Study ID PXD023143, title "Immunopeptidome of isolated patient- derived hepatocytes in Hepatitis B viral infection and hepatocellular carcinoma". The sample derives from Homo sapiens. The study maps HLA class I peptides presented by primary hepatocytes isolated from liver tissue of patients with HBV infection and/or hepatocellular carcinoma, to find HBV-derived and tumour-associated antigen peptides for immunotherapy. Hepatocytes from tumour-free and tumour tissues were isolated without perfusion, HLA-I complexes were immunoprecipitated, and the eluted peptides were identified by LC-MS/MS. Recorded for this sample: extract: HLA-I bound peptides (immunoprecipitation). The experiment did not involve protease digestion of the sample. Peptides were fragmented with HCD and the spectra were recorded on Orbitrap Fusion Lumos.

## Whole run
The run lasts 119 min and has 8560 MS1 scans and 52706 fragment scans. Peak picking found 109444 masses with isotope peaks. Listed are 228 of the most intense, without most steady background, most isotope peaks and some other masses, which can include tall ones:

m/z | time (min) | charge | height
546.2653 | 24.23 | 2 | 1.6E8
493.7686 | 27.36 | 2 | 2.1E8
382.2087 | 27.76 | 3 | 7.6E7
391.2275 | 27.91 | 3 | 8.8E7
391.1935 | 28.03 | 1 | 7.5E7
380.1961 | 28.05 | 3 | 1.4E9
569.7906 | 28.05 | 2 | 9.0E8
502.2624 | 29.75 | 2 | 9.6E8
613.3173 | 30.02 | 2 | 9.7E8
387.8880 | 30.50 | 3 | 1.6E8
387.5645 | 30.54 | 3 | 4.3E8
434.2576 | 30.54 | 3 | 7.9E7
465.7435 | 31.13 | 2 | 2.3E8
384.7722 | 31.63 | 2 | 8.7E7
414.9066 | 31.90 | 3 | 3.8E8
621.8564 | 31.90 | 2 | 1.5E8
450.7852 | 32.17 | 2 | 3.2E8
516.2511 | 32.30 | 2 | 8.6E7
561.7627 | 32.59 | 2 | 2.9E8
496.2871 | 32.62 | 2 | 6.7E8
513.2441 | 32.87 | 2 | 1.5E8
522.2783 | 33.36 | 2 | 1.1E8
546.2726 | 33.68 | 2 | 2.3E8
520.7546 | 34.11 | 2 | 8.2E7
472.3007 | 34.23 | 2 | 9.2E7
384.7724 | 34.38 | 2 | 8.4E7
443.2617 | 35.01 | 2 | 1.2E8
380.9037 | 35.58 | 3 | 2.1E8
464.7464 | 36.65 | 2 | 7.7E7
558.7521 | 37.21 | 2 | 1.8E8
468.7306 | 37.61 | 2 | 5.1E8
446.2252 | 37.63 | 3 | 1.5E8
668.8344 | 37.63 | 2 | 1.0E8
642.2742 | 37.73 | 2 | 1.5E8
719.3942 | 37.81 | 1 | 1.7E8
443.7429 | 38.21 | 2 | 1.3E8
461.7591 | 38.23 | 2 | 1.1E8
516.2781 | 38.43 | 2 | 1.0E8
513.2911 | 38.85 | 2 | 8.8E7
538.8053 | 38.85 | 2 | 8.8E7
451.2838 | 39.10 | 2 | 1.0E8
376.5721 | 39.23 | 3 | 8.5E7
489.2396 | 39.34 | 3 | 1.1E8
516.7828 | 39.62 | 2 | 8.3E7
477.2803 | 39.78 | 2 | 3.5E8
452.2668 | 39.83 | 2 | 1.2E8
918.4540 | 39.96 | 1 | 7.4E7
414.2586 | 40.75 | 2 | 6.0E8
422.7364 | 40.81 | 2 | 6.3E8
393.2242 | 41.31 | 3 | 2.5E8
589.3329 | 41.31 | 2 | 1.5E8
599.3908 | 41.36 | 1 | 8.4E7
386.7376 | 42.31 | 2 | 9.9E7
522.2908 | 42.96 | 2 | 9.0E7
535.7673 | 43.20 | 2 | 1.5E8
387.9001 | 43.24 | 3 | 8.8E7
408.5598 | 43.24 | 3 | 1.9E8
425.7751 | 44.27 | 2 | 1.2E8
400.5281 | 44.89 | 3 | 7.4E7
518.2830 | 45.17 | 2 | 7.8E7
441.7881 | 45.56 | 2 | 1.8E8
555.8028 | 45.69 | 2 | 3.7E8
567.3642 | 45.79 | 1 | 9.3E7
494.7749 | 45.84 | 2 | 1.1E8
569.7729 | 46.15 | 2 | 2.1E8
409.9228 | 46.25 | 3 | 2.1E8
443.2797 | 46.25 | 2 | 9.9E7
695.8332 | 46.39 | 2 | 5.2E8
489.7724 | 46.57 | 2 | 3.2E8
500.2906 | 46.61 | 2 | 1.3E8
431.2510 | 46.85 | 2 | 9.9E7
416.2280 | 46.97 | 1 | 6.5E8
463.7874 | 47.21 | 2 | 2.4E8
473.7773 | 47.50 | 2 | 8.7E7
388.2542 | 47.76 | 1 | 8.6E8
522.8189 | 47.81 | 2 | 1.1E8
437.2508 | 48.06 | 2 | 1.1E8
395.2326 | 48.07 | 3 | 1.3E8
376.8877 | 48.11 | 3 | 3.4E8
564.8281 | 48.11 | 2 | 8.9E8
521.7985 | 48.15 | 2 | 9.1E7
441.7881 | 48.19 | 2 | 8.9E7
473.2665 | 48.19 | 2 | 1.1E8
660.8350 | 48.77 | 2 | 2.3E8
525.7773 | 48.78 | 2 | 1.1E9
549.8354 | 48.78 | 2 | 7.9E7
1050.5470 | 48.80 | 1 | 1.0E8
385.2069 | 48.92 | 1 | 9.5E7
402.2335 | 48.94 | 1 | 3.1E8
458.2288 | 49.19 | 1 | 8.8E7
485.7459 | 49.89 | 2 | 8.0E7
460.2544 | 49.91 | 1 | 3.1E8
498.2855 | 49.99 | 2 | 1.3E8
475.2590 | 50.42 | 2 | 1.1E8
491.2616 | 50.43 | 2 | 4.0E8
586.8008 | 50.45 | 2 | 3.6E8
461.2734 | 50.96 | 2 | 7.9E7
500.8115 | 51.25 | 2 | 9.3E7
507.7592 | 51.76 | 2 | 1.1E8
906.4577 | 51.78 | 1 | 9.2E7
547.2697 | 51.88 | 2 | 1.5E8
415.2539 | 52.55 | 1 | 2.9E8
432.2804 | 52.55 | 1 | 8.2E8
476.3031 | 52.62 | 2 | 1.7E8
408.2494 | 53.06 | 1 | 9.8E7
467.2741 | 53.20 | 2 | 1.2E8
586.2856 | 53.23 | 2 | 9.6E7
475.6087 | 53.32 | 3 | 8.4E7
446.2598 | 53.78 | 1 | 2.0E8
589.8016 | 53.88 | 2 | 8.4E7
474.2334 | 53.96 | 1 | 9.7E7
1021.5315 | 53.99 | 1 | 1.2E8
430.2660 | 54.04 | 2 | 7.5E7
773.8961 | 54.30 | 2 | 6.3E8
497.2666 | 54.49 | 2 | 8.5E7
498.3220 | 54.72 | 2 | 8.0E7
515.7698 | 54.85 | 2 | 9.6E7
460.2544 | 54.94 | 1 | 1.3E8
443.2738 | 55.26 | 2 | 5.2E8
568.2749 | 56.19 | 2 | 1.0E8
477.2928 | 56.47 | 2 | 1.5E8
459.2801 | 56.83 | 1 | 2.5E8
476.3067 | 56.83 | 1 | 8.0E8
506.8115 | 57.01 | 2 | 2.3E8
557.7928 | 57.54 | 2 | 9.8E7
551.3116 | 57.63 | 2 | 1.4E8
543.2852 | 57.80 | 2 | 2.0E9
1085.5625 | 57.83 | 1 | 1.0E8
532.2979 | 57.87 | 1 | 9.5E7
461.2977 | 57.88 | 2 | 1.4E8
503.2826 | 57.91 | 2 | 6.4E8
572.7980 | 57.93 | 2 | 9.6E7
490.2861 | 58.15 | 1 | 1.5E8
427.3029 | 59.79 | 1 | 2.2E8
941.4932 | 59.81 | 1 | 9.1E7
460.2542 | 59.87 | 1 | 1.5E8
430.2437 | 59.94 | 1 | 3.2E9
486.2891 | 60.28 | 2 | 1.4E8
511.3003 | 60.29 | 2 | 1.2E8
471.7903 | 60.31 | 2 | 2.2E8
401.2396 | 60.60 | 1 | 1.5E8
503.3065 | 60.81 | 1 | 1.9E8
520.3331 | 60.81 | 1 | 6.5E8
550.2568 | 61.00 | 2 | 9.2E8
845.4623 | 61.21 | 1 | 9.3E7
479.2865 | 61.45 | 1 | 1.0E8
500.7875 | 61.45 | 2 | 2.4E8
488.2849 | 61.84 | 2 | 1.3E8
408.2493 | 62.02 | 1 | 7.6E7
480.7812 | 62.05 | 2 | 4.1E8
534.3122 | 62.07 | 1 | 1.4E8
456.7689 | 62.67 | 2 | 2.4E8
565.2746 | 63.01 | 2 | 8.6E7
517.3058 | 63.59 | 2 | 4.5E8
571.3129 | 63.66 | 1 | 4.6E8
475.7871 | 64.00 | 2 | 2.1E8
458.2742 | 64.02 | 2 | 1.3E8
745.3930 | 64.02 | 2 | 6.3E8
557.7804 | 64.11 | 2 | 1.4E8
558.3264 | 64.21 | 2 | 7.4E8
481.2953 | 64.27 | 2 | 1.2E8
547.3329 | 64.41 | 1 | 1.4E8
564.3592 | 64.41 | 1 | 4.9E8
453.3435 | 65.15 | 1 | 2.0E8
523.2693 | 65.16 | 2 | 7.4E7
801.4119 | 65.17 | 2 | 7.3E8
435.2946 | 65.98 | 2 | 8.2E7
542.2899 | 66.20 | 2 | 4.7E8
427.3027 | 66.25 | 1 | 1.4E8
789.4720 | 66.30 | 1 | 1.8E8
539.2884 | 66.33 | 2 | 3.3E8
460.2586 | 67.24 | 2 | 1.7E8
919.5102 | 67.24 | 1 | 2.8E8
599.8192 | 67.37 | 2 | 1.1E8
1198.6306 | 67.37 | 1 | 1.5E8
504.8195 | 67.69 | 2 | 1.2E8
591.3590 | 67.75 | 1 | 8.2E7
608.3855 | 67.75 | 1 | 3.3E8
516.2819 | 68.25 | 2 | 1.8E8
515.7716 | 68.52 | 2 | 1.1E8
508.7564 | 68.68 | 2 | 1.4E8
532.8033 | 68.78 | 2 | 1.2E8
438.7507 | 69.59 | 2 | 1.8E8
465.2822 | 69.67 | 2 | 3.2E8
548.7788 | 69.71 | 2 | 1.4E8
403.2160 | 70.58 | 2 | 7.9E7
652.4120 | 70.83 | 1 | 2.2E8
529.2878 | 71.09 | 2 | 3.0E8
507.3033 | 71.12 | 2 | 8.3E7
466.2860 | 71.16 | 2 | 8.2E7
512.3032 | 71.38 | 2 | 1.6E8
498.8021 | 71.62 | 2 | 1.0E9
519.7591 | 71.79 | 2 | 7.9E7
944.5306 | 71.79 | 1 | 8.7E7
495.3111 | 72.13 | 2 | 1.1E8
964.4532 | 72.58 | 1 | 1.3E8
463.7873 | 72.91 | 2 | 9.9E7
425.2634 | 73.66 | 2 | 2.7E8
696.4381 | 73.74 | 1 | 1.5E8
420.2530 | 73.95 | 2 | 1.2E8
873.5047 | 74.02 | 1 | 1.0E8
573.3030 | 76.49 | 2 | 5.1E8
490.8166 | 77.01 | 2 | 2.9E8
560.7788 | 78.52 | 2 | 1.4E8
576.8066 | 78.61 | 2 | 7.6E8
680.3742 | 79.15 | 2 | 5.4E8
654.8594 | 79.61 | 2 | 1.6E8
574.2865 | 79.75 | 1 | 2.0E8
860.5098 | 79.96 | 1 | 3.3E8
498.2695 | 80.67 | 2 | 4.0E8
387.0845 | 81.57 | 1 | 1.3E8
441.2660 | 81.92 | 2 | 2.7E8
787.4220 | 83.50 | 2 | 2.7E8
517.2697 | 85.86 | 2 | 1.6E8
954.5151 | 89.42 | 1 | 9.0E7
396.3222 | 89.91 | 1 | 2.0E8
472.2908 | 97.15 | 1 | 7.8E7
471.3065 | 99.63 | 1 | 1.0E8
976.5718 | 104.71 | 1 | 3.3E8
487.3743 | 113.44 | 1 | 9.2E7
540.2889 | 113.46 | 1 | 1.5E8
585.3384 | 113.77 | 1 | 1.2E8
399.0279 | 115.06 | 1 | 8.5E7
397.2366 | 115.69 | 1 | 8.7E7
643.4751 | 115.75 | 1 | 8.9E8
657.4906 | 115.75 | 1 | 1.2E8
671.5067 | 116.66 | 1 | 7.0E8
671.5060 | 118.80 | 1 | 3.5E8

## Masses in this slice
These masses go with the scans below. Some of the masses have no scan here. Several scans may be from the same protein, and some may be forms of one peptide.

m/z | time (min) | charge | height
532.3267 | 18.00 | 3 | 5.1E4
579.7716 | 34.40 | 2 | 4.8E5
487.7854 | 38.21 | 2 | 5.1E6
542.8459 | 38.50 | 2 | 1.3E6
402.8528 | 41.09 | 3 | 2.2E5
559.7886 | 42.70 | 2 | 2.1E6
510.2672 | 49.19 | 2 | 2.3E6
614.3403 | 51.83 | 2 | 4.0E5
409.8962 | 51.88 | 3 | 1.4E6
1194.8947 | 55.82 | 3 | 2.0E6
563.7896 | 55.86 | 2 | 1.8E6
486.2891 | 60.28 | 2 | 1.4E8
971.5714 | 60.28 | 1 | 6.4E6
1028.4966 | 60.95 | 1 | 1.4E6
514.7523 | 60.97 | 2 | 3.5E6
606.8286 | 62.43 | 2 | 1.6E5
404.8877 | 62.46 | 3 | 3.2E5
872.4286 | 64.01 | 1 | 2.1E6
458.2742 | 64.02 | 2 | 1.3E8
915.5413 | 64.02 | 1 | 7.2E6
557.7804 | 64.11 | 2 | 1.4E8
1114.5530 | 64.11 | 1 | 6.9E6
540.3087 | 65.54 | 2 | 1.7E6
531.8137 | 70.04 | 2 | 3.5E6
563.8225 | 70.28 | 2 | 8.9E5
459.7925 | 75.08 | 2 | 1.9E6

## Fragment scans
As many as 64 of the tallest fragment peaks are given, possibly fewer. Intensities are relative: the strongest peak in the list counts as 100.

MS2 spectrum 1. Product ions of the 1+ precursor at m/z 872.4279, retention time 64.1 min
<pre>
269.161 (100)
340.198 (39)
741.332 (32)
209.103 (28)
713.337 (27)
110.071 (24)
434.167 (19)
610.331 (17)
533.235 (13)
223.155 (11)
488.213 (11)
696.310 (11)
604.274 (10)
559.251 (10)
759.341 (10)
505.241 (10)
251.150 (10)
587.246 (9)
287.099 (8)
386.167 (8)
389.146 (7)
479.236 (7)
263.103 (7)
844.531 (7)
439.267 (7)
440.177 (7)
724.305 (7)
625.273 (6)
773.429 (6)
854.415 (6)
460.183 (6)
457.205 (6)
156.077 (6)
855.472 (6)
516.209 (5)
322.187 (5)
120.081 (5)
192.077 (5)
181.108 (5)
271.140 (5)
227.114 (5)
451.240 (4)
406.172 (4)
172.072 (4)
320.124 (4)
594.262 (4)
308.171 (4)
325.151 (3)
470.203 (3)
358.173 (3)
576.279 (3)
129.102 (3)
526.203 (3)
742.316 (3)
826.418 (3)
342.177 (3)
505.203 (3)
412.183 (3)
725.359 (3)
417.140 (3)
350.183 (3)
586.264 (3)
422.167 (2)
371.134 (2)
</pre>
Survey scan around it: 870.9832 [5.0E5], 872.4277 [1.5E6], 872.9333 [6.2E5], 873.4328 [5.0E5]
Match: FDGNVAHI
How sure: 99%
Next best: none
Protein: Utrophin (UTRN, P46939)
Assignments: immonium H = 110.071, immonium F = 120.081, internal GN = 172.072, internal AH-CO = 181.108, internal AH = 209.103, y2-H2O = 251.150, b2 = 263.103, y2 = 269.161, internal GNV = 271.140, internal DGN = 287.099, internal VAH = 308.171, b3 = 320.124, y3-H2O = 322.187, y3 = 340.198, internal GNVA = 342.177, internal DGNV = 386.167, a4 = 406.172, b4-NH3 = 417.140, b4 = 434.167, y4 = 439.267, a5 = 505.241, b5-NH3 = 516.209, b5 = 533.235, a6 = 576.279, b6-H2O = 586.264, b6-NH3 = 587.246, b6 = 604.274, y6 = 610.331, a7 = 713.337, b7-NH3 = 724.305, y7 = 725.359, b7 = 741.332, prec-H2O = 854.415

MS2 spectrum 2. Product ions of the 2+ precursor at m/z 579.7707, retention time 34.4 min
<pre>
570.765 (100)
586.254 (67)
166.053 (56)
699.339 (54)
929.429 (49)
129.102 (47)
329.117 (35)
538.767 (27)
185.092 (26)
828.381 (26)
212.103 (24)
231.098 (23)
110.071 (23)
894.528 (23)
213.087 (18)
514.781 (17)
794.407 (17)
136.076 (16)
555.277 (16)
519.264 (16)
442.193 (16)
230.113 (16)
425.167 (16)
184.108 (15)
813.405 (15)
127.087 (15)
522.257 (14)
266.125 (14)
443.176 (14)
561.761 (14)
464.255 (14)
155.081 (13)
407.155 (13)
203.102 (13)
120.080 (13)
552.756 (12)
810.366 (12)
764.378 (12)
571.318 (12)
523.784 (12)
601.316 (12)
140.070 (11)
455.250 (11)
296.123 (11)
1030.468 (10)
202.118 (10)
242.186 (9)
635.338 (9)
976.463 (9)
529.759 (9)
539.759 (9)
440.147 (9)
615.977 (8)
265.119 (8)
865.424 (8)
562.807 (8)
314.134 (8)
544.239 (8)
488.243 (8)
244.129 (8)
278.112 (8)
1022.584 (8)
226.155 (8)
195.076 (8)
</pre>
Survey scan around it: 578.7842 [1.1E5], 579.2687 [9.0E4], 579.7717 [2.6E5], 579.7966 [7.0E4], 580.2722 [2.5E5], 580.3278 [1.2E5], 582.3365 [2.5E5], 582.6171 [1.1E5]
Match: QTTEIKEYM[Oxidation]
How sure: 99%
Next best: none
Protein: Utrophin (UTRN, P46939)
Assignments: immonium Y = 136.076, y1 = 166.053, internal TT-H2O = 185.092, a2 = 202.118, internal TT = 203.102, b2-H2O = 212.103, b2-NH3 = 213.087, b2 = 230.113, internal TE = 231.098, internal IK = 242.186, y2-CH4SO = 265.119, b3-NH3 = 314.134, y2 = 329.117, y3-H2O = 440.147, b4-H2O = 442.193, b4-NH3 = 443.176, b8-H2O²⁺ = 488.243, y4-CH4SO = 522.257, b5-H2O = 555.277, prec-H2O²⁺ = 570.765, y4 = 586.254, y5-CH4SO = 635.338, y5 = 699.339, y6-CH4SO = 764.378, y6-H2O = 810.366, b7-NH3 = 813.405, y6 = 828.381, y7 = 929.429, b8-NH3 = 976.463, y8 = 1030.468

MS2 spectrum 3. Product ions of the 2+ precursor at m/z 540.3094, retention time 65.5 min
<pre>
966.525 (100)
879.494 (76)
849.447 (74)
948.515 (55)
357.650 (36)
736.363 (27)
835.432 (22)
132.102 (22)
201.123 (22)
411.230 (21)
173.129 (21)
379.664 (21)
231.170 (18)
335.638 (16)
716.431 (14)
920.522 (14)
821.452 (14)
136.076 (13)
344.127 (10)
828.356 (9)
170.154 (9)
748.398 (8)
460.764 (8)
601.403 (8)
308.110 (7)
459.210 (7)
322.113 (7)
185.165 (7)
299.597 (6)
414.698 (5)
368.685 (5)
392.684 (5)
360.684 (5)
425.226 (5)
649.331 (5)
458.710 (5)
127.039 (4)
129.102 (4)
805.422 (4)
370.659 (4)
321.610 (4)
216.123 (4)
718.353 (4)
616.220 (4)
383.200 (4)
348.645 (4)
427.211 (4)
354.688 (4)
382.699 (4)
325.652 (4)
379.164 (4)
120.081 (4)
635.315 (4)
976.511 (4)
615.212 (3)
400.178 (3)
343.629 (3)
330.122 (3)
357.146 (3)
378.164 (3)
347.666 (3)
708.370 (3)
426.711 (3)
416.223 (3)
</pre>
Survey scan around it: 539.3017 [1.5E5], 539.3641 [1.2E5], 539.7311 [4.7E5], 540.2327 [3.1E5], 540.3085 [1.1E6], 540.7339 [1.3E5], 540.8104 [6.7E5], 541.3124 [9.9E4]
Match: ISYDRTLVI
How sure: 99%
Next best: none
Protein: Phosphatidylinositol 5-phosphate 4-kinase type-2 gamma (PIP4K2C, Q8TBX8)
Assignments: y1 = 132.102, immonium Y = 136.076, a2 = 173.129, b2 = 201.123, y2 = 231.170, b6²⁺ = 368.685, b7-H2O²⁺ = 416.223, b7²⁺ = 425.226, y5 = 601.403, b5 = 635.315, a6 = 708.370, y6 = 716.431, b6-H2O = 718.353, b6 = 736.363, a7 = 821.452, b7 = 849.447, y7 = 879.494, a8 = 920.522, b8 = 948.515, y8 = 966.525

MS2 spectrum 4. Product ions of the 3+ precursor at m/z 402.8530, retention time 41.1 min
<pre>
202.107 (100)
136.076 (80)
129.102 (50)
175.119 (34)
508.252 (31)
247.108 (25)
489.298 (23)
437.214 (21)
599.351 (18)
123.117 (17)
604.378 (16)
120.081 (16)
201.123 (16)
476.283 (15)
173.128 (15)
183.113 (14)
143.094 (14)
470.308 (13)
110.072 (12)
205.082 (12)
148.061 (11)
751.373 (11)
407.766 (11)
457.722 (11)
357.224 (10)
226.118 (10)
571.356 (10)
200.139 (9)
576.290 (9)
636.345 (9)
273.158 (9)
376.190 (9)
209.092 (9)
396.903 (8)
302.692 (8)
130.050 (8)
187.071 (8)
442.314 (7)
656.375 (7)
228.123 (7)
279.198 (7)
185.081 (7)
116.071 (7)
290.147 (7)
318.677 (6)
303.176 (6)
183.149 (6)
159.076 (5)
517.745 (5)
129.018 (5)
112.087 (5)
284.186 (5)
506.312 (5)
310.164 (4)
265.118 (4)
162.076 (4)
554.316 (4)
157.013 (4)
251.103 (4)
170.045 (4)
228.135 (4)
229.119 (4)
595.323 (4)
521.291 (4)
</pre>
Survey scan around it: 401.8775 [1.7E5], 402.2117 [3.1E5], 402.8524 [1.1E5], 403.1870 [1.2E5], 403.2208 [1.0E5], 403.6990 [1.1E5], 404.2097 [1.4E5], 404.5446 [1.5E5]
Match: EYYDKAFDR
How sure: 99%
Next best: none
Protein: Eukaryotic translation initiation factor 3 subunit D (EIF3D, O15371)
Assignments: immonium R-NH3 = 112.087, immonium F = 120.081, immonium Y = 136.076, y1 = 175.119, a2 = 265.118, y2 = 290.147, y5-NH3²⁺ = 310.164, y5²⁺ = 318.677, y6²⁺ = 376.190, y3 = 437.214, y7²⁺ = 457.722, y4 = 508.252, y5 = 636.345, y6 = 751.373

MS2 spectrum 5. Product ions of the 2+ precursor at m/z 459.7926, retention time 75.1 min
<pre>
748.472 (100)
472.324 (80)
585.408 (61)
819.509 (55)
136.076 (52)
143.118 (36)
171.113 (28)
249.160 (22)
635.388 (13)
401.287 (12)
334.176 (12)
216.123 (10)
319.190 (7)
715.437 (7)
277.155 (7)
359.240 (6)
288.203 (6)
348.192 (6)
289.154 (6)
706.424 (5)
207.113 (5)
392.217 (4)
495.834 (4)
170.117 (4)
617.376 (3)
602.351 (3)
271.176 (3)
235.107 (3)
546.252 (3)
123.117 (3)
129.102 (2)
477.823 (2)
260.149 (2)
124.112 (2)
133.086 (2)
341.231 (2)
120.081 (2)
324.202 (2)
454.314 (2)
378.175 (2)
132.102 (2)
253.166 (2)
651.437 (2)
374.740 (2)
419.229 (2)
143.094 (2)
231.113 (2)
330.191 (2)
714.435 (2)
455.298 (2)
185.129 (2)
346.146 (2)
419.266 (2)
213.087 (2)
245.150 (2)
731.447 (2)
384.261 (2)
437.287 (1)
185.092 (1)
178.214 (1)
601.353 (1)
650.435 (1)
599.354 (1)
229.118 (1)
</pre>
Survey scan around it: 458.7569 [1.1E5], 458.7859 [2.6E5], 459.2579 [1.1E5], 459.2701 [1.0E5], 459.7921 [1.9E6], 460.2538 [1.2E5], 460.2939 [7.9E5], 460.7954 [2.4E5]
Match: VAYLALRI
How sure: 99%
Next best: none
Protein: Very-long-chain 3-oxoacyl-CoA reductase (HSD17B12, Q53GQ0)
Assignments: y1 = 132.102, immonium Y = 136.076, a2 = 143.118, b2 = 171.113, internal LA = 185.129, internal AY-CO = 207.113, internal AY = 235.107, internal YL-CO = 249.160, y2-NH3 = 271.176, internal YL = 277.155, y2 = 288.203, b3 = 334.176, internal ALR = 341.231, internal AYL = 348.192, y6²⁺ = 374.740, y3-NH3 = 384.261, y3 = 401.287, internal AYLA = 419.229, y4-H2O = 454.314, y4-NH3 = 455.298, y4 = 472.324, y5 = 585.408, y6-NH3 = 731.447, y6 = 748.472, y7 = 819.509

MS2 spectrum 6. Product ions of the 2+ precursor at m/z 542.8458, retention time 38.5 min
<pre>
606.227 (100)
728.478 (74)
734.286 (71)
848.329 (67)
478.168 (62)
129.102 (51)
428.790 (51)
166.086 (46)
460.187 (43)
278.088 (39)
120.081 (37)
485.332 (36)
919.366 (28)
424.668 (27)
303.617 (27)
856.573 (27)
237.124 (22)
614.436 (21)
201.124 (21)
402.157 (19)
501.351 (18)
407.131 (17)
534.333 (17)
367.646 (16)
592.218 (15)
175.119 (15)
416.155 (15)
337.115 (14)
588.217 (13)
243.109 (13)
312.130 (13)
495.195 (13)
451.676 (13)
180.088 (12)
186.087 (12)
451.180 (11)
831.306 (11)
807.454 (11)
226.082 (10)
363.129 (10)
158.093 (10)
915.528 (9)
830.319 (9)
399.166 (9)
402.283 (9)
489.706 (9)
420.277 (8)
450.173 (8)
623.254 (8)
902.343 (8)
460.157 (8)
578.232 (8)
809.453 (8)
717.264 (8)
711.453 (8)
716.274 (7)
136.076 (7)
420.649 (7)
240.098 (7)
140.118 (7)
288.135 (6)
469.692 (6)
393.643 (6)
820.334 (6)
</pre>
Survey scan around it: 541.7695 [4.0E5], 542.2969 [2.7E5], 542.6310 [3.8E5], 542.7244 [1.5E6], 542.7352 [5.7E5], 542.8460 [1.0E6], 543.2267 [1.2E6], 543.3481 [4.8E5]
Match: DIKNLVVKR
How sure: 99%
Next best: none
Protein: ATP-dependent 6-phosphofructokinase, muscle type (PFKM, P08237)
Assignments: y1-NH3 = 158.093, y1 = 175.119, a2 = 201.124, y3 = 402.283, y7-NH3²⁺ = 420.277, y7²⁺ = 428.790, y8²⁺ = 485.332, y4 = 501.351, prec-NH3²⁺ = 534.333, y5 = 614.436, y6-NH3 = 711.453, y6 = 728.478, y7 = 856.573

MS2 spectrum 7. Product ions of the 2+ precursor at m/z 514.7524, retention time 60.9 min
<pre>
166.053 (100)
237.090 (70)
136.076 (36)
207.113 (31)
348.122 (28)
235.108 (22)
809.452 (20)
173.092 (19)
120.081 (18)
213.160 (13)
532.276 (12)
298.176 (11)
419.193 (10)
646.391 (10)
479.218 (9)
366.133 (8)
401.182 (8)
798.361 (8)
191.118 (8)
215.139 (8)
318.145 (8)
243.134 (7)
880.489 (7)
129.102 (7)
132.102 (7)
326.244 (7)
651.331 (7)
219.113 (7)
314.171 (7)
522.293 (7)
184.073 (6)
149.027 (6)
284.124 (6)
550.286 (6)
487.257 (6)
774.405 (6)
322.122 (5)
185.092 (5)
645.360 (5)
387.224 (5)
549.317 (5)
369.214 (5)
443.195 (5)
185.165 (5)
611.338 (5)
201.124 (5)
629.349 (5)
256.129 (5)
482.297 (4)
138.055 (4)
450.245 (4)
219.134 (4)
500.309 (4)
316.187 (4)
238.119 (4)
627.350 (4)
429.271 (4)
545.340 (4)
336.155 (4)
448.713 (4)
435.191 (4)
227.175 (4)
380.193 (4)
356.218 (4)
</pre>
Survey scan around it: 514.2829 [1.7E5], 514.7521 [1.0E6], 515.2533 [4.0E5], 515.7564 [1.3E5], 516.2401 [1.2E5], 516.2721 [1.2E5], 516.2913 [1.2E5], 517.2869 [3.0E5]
Match: YATTLLEAM[Oxidation]
How sure: 99%
Next best: none
Protein: Phosphoglucomutase-like protein 5 (PGM5, Q15124)
Assignments: immonium Y = 136.076, y1 = 166.053, y2-CH4SO = 173.092, a2 = 207.113, internal TL = 215.139, internal LL = 227.175, b2 = 235.108, y2 = 237.090, internal LE = 243.134, internal TTL-H2O = 298.176, internal LEA = 314.171, internal TTL = 316.187, b3-H2O = 318.145, b3 = 336.155, y3-H2O = 348.122, internal LLE = 356.218, y3 = 366.133, internal ATTL = 387.224, b4-H2O = 419.193, internal TTLL = 429.271, y4 = 479.218, a5 = 522.293, b5-H2O = 532.276, b5 = 550.286, y6-CH4SO = 629.349, b6-H2O = 645.360, b7-H2O = 774.405
Likely also present: FAYTARISV, 2+, precursor 514.28. Ions: b2 = 219.113, y5 = 545.340, y6 = 646.391, y7 = 809.452, y8 = 880.489

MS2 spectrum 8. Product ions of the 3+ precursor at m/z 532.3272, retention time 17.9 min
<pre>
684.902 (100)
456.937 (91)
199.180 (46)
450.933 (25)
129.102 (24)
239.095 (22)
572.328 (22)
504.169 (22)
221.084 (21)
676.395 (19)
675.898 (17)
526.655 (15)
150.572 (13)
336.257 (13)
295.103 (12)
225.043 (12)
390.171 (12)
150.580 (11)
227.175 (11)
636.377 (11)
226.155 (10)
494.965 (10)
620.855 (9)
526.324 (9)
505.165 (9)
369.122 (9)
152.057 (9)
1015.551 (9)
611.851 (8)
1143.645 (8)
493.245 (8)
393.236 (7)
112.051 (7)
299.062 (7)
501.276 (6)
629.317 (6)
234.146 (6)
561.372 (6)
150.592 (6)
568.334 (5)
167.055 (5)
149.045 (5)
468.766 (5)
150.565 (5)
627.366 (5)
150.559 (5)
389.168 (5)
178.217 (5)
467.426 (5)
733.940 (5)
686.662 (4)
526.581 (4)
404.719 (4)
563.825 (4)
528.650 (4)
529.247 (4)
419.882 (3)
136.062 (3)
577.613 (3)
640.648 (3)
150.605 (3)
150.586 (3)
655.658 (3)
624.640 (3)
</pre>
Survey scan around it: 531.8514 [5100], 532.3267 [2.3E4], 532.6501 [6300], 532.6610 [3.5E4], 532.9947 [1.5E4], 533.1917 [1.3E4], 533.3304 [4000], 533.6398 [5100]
Match: LLPKKTESHKAKSK
How sure: 99%
Next best: none
Protein: Histone H2A type 2-C (H2AC20, Q16777)
Assignments: y1-H2O = 129.102, a2 = 199.180, b2 = 227.175, y2 = 234.146, y7²⁺ = 393.236, y12³⁺ = 456.937, prec-H2O³⁺ = 526.324, prec-NH3³⁺ = 526.655, y5 = 561.372, y10²⁺ = 572.328, y11-H2O²⁺ = 627.366, y11²⁺ = 636.377, y12-H2O²⁺ = 675.898, y12-NH3²⁺ = 676.395, y12²⁺ = 684.902, y9 = 1015.551, y10 = 1143.645

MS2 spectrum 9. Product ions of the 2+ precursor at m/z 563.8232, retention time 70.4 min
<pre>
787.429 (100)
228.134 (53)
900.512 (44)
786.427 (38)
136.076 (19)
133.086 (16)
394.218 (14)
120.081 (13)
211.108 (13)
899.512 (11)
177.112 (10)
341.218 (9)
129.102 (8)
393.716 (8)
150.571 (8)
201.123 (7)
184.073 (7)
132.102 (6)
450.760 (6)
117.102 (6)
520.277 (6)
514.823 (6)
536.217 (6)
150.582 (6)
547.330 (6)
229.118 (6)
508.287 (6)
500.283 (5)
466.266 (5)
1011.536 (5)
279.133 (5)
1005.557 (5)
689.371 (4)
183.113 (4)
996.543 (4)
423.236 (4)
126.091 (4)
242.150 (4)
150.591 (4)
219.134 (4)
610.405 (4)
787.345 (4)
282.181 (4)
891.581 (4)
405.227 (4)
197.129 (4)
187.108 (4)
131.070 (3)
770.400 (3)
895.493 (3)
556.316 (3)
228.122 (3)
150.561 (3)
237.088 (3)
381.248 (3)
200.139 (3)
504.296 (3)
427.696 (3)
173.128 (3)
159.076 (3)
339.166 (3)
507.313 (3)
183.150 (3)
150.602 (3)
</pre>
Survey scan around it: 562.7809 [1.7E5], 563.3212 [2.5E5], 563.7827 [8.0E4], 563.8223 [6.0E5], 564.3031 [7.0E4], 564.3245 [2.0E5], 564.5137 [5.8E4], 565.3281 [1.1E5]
Match: VQLPWQRSI
How sure: 99%
Next best: none
Protein: Utrophin (UTRN, P46939)
Assignments: y1 = 132.102, a2 = 200.139, y2-H2O = 201.123, b2-NH3 = 211.108, y2 = 219.134, b2 = 228.134, b3 = 341.218, y6²⁺ = 393.716, y5 = 689.371, y6 = 786.427, y7 = 899.512

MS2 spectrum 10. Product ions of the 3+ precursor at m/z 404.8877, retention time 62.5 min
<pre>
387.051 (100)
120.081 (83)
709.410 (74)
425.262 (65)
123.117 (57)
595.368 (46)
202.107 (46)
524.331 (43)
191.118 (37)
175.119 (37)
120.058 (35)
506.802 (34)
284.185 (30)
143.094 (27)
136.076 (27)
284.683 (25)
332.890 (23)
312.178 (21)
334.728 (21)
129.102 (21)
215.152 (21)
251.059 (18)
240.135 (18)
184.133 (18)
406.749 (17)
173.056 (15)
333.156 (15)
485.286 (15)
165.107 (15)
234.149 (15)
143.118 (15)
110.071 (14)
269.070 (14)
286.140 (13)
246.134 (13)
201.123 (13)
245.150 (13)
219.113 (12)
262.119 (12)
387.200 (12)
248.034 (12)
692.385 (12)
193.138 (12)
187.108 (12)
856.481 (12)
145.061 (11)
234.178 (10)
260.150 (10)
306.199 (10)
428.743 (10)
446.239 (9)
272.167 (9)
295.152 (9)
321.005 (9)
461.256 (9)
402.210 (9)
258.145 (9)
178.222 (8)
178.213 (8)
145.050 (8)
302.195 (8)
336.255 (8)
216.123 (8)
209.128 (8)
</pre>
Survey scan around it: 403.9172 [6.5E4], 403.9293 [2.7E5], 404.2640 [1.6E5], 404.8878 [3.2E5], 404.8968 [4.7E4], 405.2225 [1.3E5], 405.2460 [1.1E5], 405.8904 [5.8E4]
Match: DGLAFNAVLHR
How sure: 99%
Next best: none
Protein: Utrophin (UTRN, P46939)
Assignments: immonium H = 110.071, immonium F = 120.081, a2 = 145.061, b2 = 173.056, y1 = 175.119, a3 = 258.145, b3 = 286.140, y2-NH3 = 295.152, y2 = 312.178, internal AFN = 333.156, y3 = 425.262, y7²⁺ = 428.743, internal LAFN = 446.239, y4 = 524.331, y5 = 595.368, y6-NH3 = 692.385, y6 = 709.410, y7 = 856.481

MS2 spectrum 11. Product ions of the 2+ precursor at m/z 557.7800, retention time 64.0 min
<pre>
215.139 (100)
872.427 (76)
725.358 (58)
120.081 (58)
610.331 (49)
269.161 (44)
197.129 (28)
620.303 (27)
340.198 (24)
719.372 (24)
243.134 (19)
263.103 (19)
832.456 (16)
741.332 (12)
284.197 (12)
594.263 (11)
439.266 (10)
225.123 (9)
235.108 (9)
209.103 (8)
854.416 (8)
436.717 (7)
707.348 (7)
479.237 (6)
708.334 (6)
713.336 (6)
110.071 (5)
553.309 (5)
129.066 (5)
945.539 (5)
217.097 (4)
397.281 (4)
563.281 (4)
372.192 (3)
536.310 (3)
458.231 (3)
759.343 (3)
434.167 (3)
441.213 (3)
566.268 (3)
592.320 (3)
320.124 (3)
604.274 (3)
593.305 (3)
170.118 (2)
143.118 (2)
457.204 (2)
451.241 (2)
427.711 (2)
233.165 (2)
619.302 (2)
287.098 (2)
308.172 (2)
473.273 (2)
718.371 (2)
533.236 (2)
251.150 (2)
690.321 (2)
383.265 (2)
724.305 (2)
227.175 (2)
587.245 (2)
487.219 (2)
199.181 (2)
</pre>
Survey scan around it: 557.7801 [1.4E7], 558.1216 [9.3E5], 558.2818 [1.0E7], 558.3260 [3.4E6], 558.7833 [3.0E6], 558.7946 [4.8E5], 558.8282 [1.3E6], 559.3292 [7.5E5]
Relative to scan 1, this peptide measures about 242.12 Da heavier. Shared peaks include scan 1's y2, y3, y4, y6 and y7.
Match: EIFDGNVAHI
How sure: 99%
Next best: none
Protein: Utrophin (UTRN, P46939)
Assignments: immonium H = 110.071, immonium F = 120.081, internal AH = 209.103, a2 = 215.139, b2-H2O = 225.123, internal FD-CO = 235.108, b2 = 243.134, y2-H2O = 251.150, internal FD = 263.103, y2 = 269.161, internal DGN = 287.098, internal VAH = 308.172, internal FDG = 320.124, y3 = 340.198, b3-H2O = 372.192, y8-H2O²⁺ = 427.711, internal FDGN = 434.167, y8²⁺ = 436.717, y4 = 439.266, b4-H2O = 487.219, y5 = 553.309, y6-NH3 = 593.305, y6 = 610.331, y7-H2O = 707.348, y7-NH3 = 708.334, y7 = 725.358, y8-H2O = 854.416, y8 = 872.427

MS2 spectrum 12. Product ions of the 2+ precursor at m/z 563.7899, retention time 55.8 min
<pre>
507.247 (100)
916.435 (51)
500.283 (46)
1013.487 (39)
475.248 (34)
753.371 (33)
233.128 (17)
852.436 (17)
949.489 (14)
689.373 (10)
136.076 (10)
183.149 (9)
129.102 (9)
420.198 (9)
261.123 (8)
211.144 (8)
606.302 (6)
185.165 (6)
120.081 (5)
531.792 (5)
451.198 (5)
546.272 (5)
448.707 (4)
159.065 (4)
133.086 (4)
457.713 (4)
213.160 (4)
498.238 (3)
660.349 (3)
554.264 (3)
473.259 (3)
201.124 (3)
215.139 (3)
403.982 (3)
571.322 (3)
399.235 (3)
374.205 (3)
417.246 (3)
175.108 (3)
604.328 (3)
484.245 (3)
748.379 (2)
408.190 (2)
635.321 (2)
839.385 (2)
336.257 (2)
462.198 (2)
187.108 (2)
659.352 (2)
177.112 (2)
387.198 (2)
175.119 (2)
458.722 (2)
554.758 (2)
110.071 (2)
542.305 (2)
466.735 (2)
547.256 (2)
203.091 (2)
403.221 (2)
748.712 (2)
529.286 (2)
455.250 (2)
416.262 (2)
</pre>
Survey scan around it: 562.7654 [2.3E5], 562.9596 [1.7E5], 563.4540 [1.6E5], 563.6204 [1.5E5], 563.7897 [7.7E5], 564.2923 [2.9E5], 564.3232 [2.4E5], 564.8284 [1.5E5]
Match: IPYFRQM[Oxidation]GV
How sure: 99%
Next best: none
Protein: Phosphoglucomutase-like protein 5 (PGM5, Q15124)
Assignments: immonium F = 120.081, immonium Y = 136.076, y2 = 175.108, a2 = 183.149, b2 = 211.144, internal PY-CO = 233.128, internal PY = 261.123, b3 = 374.205, b6²⁺ = 403.221, internal PYF = 408.190, y7²⁺ = 458.722, y8-CH4SO²⁺ = 475.248, y8²⁺ = 507.247, prec-CH4SO²⁺ = 531.792, y5-CH4SO = 542.305, y5 = 606.302, b5-NH3 = 660.349, y6-CH4SO = 689.373, y6 = 753.371, internal PYFRQM[Oxidation] = 839.385, y7-CH4SO = 852.436, y7 = 916.435, y8-CH4SO = 949.489, y8 = 1013.487

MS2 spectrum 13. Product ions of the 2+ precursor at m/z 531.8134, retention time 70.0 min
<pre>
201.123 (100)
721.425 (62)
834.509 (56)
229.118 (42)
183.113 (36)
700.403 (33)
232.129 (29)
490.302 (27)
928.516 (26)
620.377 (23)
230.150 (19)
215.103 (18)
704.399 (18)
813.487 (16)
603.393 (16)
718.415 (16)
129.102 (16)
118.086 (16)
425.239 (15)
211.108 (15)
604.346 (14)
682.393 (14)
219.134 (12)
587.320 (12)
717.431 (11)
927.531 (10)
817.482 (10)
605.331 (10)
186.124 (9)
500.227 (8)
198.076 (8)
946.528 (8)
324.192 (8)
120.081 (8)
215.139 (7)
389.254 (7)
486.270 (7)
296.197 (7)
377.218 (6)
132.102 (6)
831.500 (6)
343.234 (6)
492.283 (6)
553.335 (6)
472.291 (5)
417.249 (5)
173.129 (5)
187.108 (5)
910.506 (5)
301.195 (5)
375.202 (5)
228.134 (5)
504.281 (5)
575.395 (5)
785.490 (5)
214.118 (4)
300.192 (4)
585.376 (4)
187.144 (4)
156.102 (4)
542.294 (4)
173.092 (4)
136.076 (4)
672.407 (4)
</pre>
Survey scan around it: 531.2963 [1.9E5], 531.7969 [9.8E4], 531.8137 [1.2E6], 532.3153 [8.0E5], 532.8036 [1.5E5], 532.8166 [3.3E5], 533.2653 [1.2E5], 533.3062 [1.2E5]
Match: EVITKFINV
How sure: 99%
Next best: none
Protein: Ras guanyl-releasing protein 3 (RASGRP3, Q8IV61)
Assignments: y1 = 118.086, immonium F = 120.081, internal IT-CO = 187.144, a2 = 201.123, b2-H2O = 211.108, y2-H2O = 214.118, y2-NH3 = 215.103, internal IT = 215.139, internal IN = 228.134, b2 = 229.118, internal TK = 230.150, y2 = 232.129, b3-H2O = 324.192, internal ITK = 343.234, internal FIN = 375.202, internal TKF = 377.218, internal KFI = 389.254, b4-H2O = 425.239, internal ITKF = 490.302, y4 = 492.283, b5-H2O = 553.335, y5 = 620.377, b6-H2O = 700.403, y6-NH3 = 704.399, b6 = 718.415, y6 = 721.425, b7-H2O = 813.487, y7-NH3 = 817.482, b7 = 831.500, y7 = 834.509, b8-H2O = 927.531, b8-NH3 = 928.516

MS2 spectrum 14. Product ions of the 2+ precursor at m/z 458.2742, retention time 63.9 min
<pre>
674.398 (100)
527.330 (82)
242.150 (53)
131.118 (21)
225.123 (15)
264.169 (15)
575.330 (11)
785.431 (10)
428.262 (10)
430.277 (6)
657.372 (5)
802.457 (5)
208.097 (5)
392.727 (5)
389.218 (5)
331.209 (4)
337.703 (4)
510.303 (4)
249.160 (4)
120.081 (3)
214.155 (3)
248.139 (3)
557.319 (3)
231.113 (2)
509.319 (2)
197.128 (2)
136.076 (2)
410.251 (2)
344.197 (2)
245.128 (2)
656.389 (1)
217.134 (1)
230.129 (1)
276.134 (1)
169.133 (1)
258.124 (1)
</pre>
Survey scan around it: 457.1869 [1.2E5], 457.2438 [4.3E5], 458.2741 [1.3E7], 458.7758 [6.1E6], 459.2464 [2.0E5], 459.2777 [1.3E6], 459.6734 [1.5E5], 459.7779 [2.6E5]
Match: LQFPVGRV
How sure: 99%
Next best: none
Protein: Histone H2A type 2-C (H2AC20, Q16777) (or a close relative)
Assignments: immonium F = 120.081, internal PV-CO = 169.133, internal PV = 197.128, a2 = 214.155, internal FP-CO = 217.134, b2-NH3 = 225.123, b2 = 242.150, internal FP = 245.128, internal QF-CO = 248.139, y5²⁺ = 264.169, internal QF = 276.134, y3 = 331.209, y6²⁺ = 337.703, internal FPV = 344.197, b3 = 389.218, internal PVGR = 410.251, y4 = 430.277, y5-NH3 = 510.303, y5 = 527.330, y6-NH3 = 657.372, y6 = 674.398, y7-NH3 = 785.431, y7 = 802.457

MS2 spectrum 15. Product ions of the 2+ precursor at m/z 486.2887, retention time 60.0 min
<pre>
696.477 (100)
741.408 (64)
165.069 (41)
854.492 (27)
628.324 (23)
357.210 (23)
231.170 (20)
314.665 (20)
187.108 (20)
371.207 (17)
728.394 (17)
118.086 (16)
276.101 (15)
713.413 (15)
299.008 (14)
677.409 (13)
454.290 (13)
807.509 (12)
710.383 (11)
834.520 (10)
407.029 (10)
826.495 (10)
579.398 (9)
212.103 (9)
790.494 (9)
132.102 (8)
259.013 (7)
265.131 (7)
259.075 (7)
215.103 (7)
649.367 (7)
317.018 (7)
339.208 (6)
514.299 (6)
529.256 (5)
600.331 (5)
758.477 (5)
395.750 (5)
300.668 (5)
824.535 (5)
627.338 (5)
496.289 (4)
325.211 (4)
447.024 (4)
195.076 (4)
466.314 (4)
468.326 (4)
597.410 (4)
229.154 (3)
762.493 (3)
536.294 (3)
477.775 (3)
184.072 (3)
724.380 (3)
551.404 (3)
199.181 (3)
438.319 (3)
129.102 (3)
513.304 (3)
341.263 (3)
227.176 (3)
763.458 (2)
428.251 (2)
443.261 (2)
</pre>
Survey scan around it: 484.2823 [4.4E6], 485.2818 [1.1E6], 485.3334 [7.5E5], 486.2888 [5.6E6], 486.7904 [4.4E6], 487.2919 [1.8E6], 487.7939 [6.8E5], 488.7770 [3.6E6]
Match: M[Oxidation]QPRVLLV
How sure: 99%
Next best: none
Protein: Apolipoprotein C-III (APOC3, P02656)
Assignments: y1 = 118.086, internal LL-CO = 199.181, b2-CH4SO = 212.103, internal LL = 227.176, y2 = 231.170, b2-NH3 = 259.075, b4²⁺ = 265.131, b2 = 276.101, b5²⁺ = 314.665, b6²⁺ = 371.207, prec-CH4SO²⁺ = 454.290, internal PRVL = 466.314, prec-NH3²⁺ = 477.775, b4 = 529.256, internal PRVLL = 579.398, a5 = 600.331, b5 = 628.324, b6-CH4SO = 677.409, y6 = 696.477, a6 = 713.413, b6-NH3 = 724.380, b6 = 741.408, b7-CH4SO = 790.494, y7-NH3 = 807.509, y7 = 824.535, a7 = 826.495, b7 = 854.492

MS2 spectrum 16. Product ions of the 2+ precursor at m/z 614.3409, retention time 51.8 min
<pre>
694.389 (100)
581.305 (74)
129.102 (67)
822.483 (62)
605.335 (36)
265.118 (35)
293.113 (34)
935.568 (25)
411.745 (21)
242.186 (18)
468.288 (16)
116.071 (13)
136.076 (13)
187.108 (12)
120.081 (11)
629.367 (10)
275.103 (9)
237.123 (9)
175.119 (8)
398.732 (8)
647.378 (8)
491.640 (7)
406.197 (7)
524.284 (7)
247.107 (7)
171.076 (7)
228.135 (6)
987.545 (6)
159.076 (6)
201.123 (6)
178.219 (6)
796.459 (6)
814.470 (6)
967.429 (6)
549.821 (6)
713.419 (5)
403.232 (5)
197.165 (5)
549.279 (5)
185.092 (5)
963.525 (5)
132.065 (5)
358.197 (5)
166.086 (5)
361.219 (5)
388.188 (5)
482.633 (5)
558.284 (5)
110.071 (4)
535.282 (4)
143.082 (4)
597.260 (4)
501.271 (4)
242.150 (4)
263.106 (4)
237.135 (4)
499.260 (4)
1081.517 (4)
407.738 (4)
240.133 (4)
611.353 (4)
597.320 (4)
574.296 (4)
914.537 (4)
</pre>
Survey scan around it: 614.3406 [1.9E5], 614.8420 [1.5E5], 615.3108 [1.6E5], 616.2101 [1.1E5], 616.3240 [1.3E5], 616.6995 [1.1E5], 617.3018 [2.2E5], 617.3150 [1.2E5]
Match: EYLKLGYVSR
How sure: 99%
Next best: none
Protein: Eukaryotic translation initiation factor 3 subunit D (EIF3D, O15371)
Assignments: immonium Y = 136.076, y1 = 175.119, internal VS = 187.108, internal LK = 242.186, a2 = 265.118, b2-H2O = 275.103, b2 = 293.113, y3 = 361.219, b3-H2O = 388.188, y7-NH3²⁺ = 403.232, b3 = 406.197, y7²⁺ = 411.745, y8²⁺ = 468.288, y4 = 524.284, y9²⁺ = 549.821, y5 = 581.305, prec-H2O²⁺ = 605.335, b5-H2O = 629.367, b5 = 647.378, y6 = 694.389, y7 = 822.483, y8 = 935.568

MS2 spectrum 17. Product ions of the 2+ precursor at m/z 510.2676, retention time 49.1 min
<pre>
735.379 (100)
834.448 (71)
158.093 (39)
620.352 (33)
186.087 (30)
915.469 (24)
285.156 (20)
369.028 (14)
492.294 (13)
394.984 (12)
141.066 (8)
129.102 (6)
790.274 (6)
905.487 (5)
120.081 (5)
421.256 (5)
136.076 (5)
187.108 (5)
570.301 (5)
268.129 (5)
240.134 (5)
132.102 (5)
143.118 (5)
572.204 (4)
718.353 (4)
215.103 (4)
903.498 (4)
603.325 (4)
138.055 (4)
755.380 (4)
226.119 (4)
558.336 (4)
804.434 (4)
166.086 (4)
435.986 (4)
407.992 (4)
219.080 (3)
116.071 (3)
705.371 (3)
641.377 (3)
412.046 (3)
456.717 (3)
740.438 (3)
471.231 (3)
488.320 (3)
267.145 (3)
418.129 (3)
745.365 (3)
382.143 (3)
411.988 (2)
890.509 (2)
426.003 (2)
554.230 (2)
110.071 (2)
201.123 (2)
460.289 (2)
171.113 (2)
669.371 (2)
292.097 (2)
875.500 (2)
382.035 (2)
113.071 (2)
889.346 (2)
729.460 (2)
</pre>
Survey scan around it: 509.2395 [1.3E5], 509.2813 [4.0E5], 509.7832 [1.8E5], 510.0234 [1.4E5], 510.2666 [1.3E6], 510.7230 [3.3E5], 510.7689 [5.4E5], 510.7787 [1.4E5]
Match: NAVDQARVF
How sure: 99%
Next best: none
Protein: Utrophin (UTRN, P46939)
Assignments: immonium F = 120.081, internal AV-CO = 143.118, a2 = 158.093, y1 = 166.086, internal AV = 171.113, b2 = 186.087, internal VD-CO = 187.108, internal VD = 215.103, b3-H2O = 267.145, b3-NH3 = 268.129, b3 = 285.156, y3 = 421.256, internal DQAR = 471.231, y4 = 492.294, y5-NH3 = 603.325, y5 = 620.352, y6-NH3 = 718.353, y6 = 735.379, b7 = 755.380, y7 = 834.448, y8 = 905.487

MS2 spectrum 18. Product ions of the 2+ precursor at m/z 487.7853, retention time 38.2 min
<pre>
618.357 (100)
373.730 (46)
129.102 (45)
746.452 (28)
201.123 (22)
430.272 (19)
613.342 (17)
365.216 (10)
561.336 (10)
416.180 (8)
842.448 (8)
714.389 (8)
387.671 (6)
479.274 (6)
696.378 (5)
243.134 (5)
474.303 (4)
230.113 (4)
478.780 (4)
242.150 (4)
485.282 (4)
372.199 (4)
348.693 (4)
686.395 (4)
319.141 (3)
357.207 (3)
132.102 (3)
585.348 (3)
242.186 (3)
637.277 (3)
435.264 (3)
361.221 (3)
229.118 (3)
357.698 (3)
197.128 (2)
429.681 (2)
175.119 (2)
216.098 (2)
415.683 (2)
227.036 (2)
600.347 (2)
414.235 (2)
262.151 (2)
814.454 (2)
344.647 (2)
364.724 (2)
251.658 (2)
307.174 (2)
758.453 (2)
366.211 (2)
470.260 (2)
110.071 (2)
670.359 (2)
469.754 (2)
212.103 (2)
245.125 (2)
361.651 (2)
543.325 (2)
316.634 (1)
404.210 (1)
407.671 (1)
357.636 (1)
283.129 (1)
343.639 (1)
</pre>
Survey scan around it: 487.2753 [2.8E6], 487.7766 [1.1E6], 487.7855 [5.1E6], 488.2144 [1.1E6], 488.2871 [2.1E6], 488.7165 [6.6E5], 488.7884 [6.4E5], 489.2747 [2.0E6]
Match: DLKGSLVSR
How sure: 99%
Next best: none
Protein: Phosphatidylinositol 5-phosphate 4-kinase type-2 gamma (PIP4K2C, Q8TBX8)
Assignments: y1 = 175.119, a2 = 201.123, b2 = 229.118, internal LK = 242.186, y2-NH3 = 245.125, y2 = 262.151, y3 = 361.221, y7-H2O²⁺ = 364.724, y7-NH3²⁺ = 365.216, y7²⁺ = 373.730, b4 = 414.235, y8²⁺ = 430.272, y4 = 474.303, prec-H2O²⁺ = 478.780, prec-NH3²⁺ = 479.274, y5-H2O = 543.325, y5 = 561.336, y6-H2O = 600.347, y6 = 618.357, y7 = 746.452

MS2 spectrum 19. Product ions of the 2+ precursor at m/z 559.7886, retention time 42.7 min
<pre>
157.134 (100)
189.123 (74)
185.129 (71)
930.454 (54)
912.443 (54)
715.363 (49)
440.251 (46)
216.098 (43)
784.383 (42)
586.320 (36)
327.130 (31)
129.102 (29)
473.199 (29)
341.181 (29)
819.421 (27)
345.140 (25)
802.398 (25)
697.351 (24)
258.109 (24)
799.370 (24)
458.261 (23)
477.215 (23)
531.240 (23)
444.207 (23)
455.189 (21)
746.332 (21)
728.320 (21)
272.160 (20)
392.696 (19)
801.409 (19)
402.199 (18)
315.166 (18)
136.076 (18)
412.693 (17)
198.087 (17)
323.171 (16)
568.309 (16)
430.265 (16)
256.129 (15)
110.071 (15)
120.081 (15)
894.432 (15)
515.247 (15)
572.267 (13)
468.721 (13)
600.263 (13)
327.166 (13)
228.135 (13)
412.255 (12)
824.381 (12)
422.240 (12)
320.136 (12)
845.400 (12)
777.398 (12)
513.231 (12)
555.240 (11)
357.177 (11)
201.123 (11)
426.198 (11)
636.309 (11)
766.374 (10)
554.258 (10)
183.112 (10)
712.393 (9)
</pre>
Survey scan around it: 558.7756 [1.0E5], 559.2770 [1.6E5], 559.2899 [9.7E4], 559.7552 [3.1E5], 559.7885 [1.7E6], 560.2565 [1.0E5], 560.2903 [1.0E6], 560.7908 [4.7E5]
Match: ALSSVQESQVA
How sure: 99%
Next best: none
Protein: Apolipoprotein C-III (APOC3, P02656)
Assignments: a2 = 157.134, internal LS-H2O = 183.112, b2 = 185.129, y2 = 189.123, internal SQ-H2O = 198.087, internal LS = 201.123, internal SQ = 216.098, internal VQ = 228.135, internal QE = 258.109, b3 = 272.160, internal SVQ = 315.166, internal QES-H2O = 327.130, b4-H2O = 341.181, internal QES = 345.140, internal VQE = 357.177, internal SSVQ = 402.199, a5 = 430.265, b5-H2O = 440.251, internal SVQE = 444.207, b5 = 458.261, internal QESQ = 473.199, y5-H2O = 515.247, b6-H2O = 568.309, b6 = 586.320, b7-H2O = 697.351, b7 = 715.363, b8-H2O = 784.383, b8 = 802.398, b9-H2O = 912.443, b9 = 930.454

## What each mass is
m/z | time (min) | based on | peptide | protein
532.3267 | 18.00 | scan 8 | LLPKKTESHKAKSK | H2AC20
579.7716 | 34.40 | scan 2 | QTTEIKEYM[Oxidation] | UTRN
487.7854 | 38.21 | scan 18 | DLKGSLVSR | PIP4K2C
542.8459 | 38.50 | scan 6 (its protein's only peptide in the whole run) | DIKNLVVKR | PFKM (rests on one peptide)
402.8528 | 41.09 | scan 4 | EYYDKAFDR | EIF3D
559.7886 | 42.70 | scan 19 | ALSSVQESQVA | APOC3
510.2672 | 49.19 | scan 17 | NAVDQARVF | UTRN
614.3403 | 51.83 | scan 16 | EYLKLGYVSR | EIF3D
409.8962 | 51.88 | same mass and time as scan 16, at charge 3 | EYLKLGYVSR | EIF3D
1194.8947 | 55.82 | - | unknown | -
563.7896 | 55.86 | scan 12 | IPYFRQM[Oxidation]GV | PGM5
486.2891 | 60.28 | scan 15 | M[Oxidation]QPRVLLV | APOC3
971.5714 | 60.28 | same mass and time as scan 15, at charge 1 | M[Oxidation]QPRVLLV | APOC3
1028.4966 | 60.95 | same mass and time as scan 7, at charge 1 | YATTLLEAM[Oxidation] | PGM5
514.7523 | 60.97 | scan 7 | YATTLLEAM[Oxidation] | PGM5
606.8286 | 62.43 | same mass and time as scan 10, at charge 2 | DGLAFNAVLHR | UTRN
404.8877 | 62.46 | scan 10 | DGLAFNAVLHR | UTRN
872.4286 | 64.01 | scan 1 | FDGNVAHI | UTRN
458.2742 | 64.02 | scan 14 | LQFPVGRV | H2AC20 (or a close relative)
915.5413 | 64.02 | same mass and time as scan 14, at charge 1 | LQFPVGRV | H2AC20 (or a close relative)
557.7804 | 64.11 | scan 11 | EIFDGNVAHI | UTRN
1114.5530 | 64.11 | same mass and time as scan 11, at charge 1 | EIFDGNVAHI | UTRN
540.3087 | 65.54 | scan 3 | ISYDRTLVI | PIP4K2C
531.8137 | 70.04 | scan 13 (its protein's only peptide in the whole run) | EVITKFINV | RASGRP3 (rests on one peptide)
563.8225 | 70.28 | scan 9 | VQLPWQRSI | UTRN
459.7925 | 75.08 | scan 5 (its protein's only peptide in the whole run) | VAYLALRI | HSD17B12 (rests on one peptide)

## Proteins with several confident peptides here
- Scans 1, 2, 9, 10, 11 and 17: 6 peptides of Utrophin (UTRN, P46939). These scans cover residues 181-191, 711-719, 1655-1664, 2618-2626 and 2814-2822 of its 3433 residues.
- Scans 3 and 18: 2 peptides of Phosphatidylinositol 5-phosphate 4-kinase type-2 gamma (PIP4K2C, Q8TBX8). These scans cover residues 143-151 and 218-226 of its 421 residues.
- Scans 4 and 16: 2 peptides of Eukaryotic translation initiation factor 3 subunit D (EIF3D, O15371). These scans cover residues 200-208 and 445-454 of its 548 residues.
- Scans 7 and 12: 2 peptides of Phosphoglucomutase-like protein 5 (PGM5, Q15124). These scans cover residues 273-281 and 325-333 of its 567 residues.
- Scans 8 and 14: 2 peptides of Histone H2A type 2-C (H2AC20, Q16777). These scans cover residues 24-31 and 116-129 of its 129 residues. 1 of the peptides could also come from a close relative.
- Scans 15 and 19: 2 peptides of Apolipoprotein C-III (APOC3, P02656). These scans cover residues 1-8 and 46-56 of its 99 residues.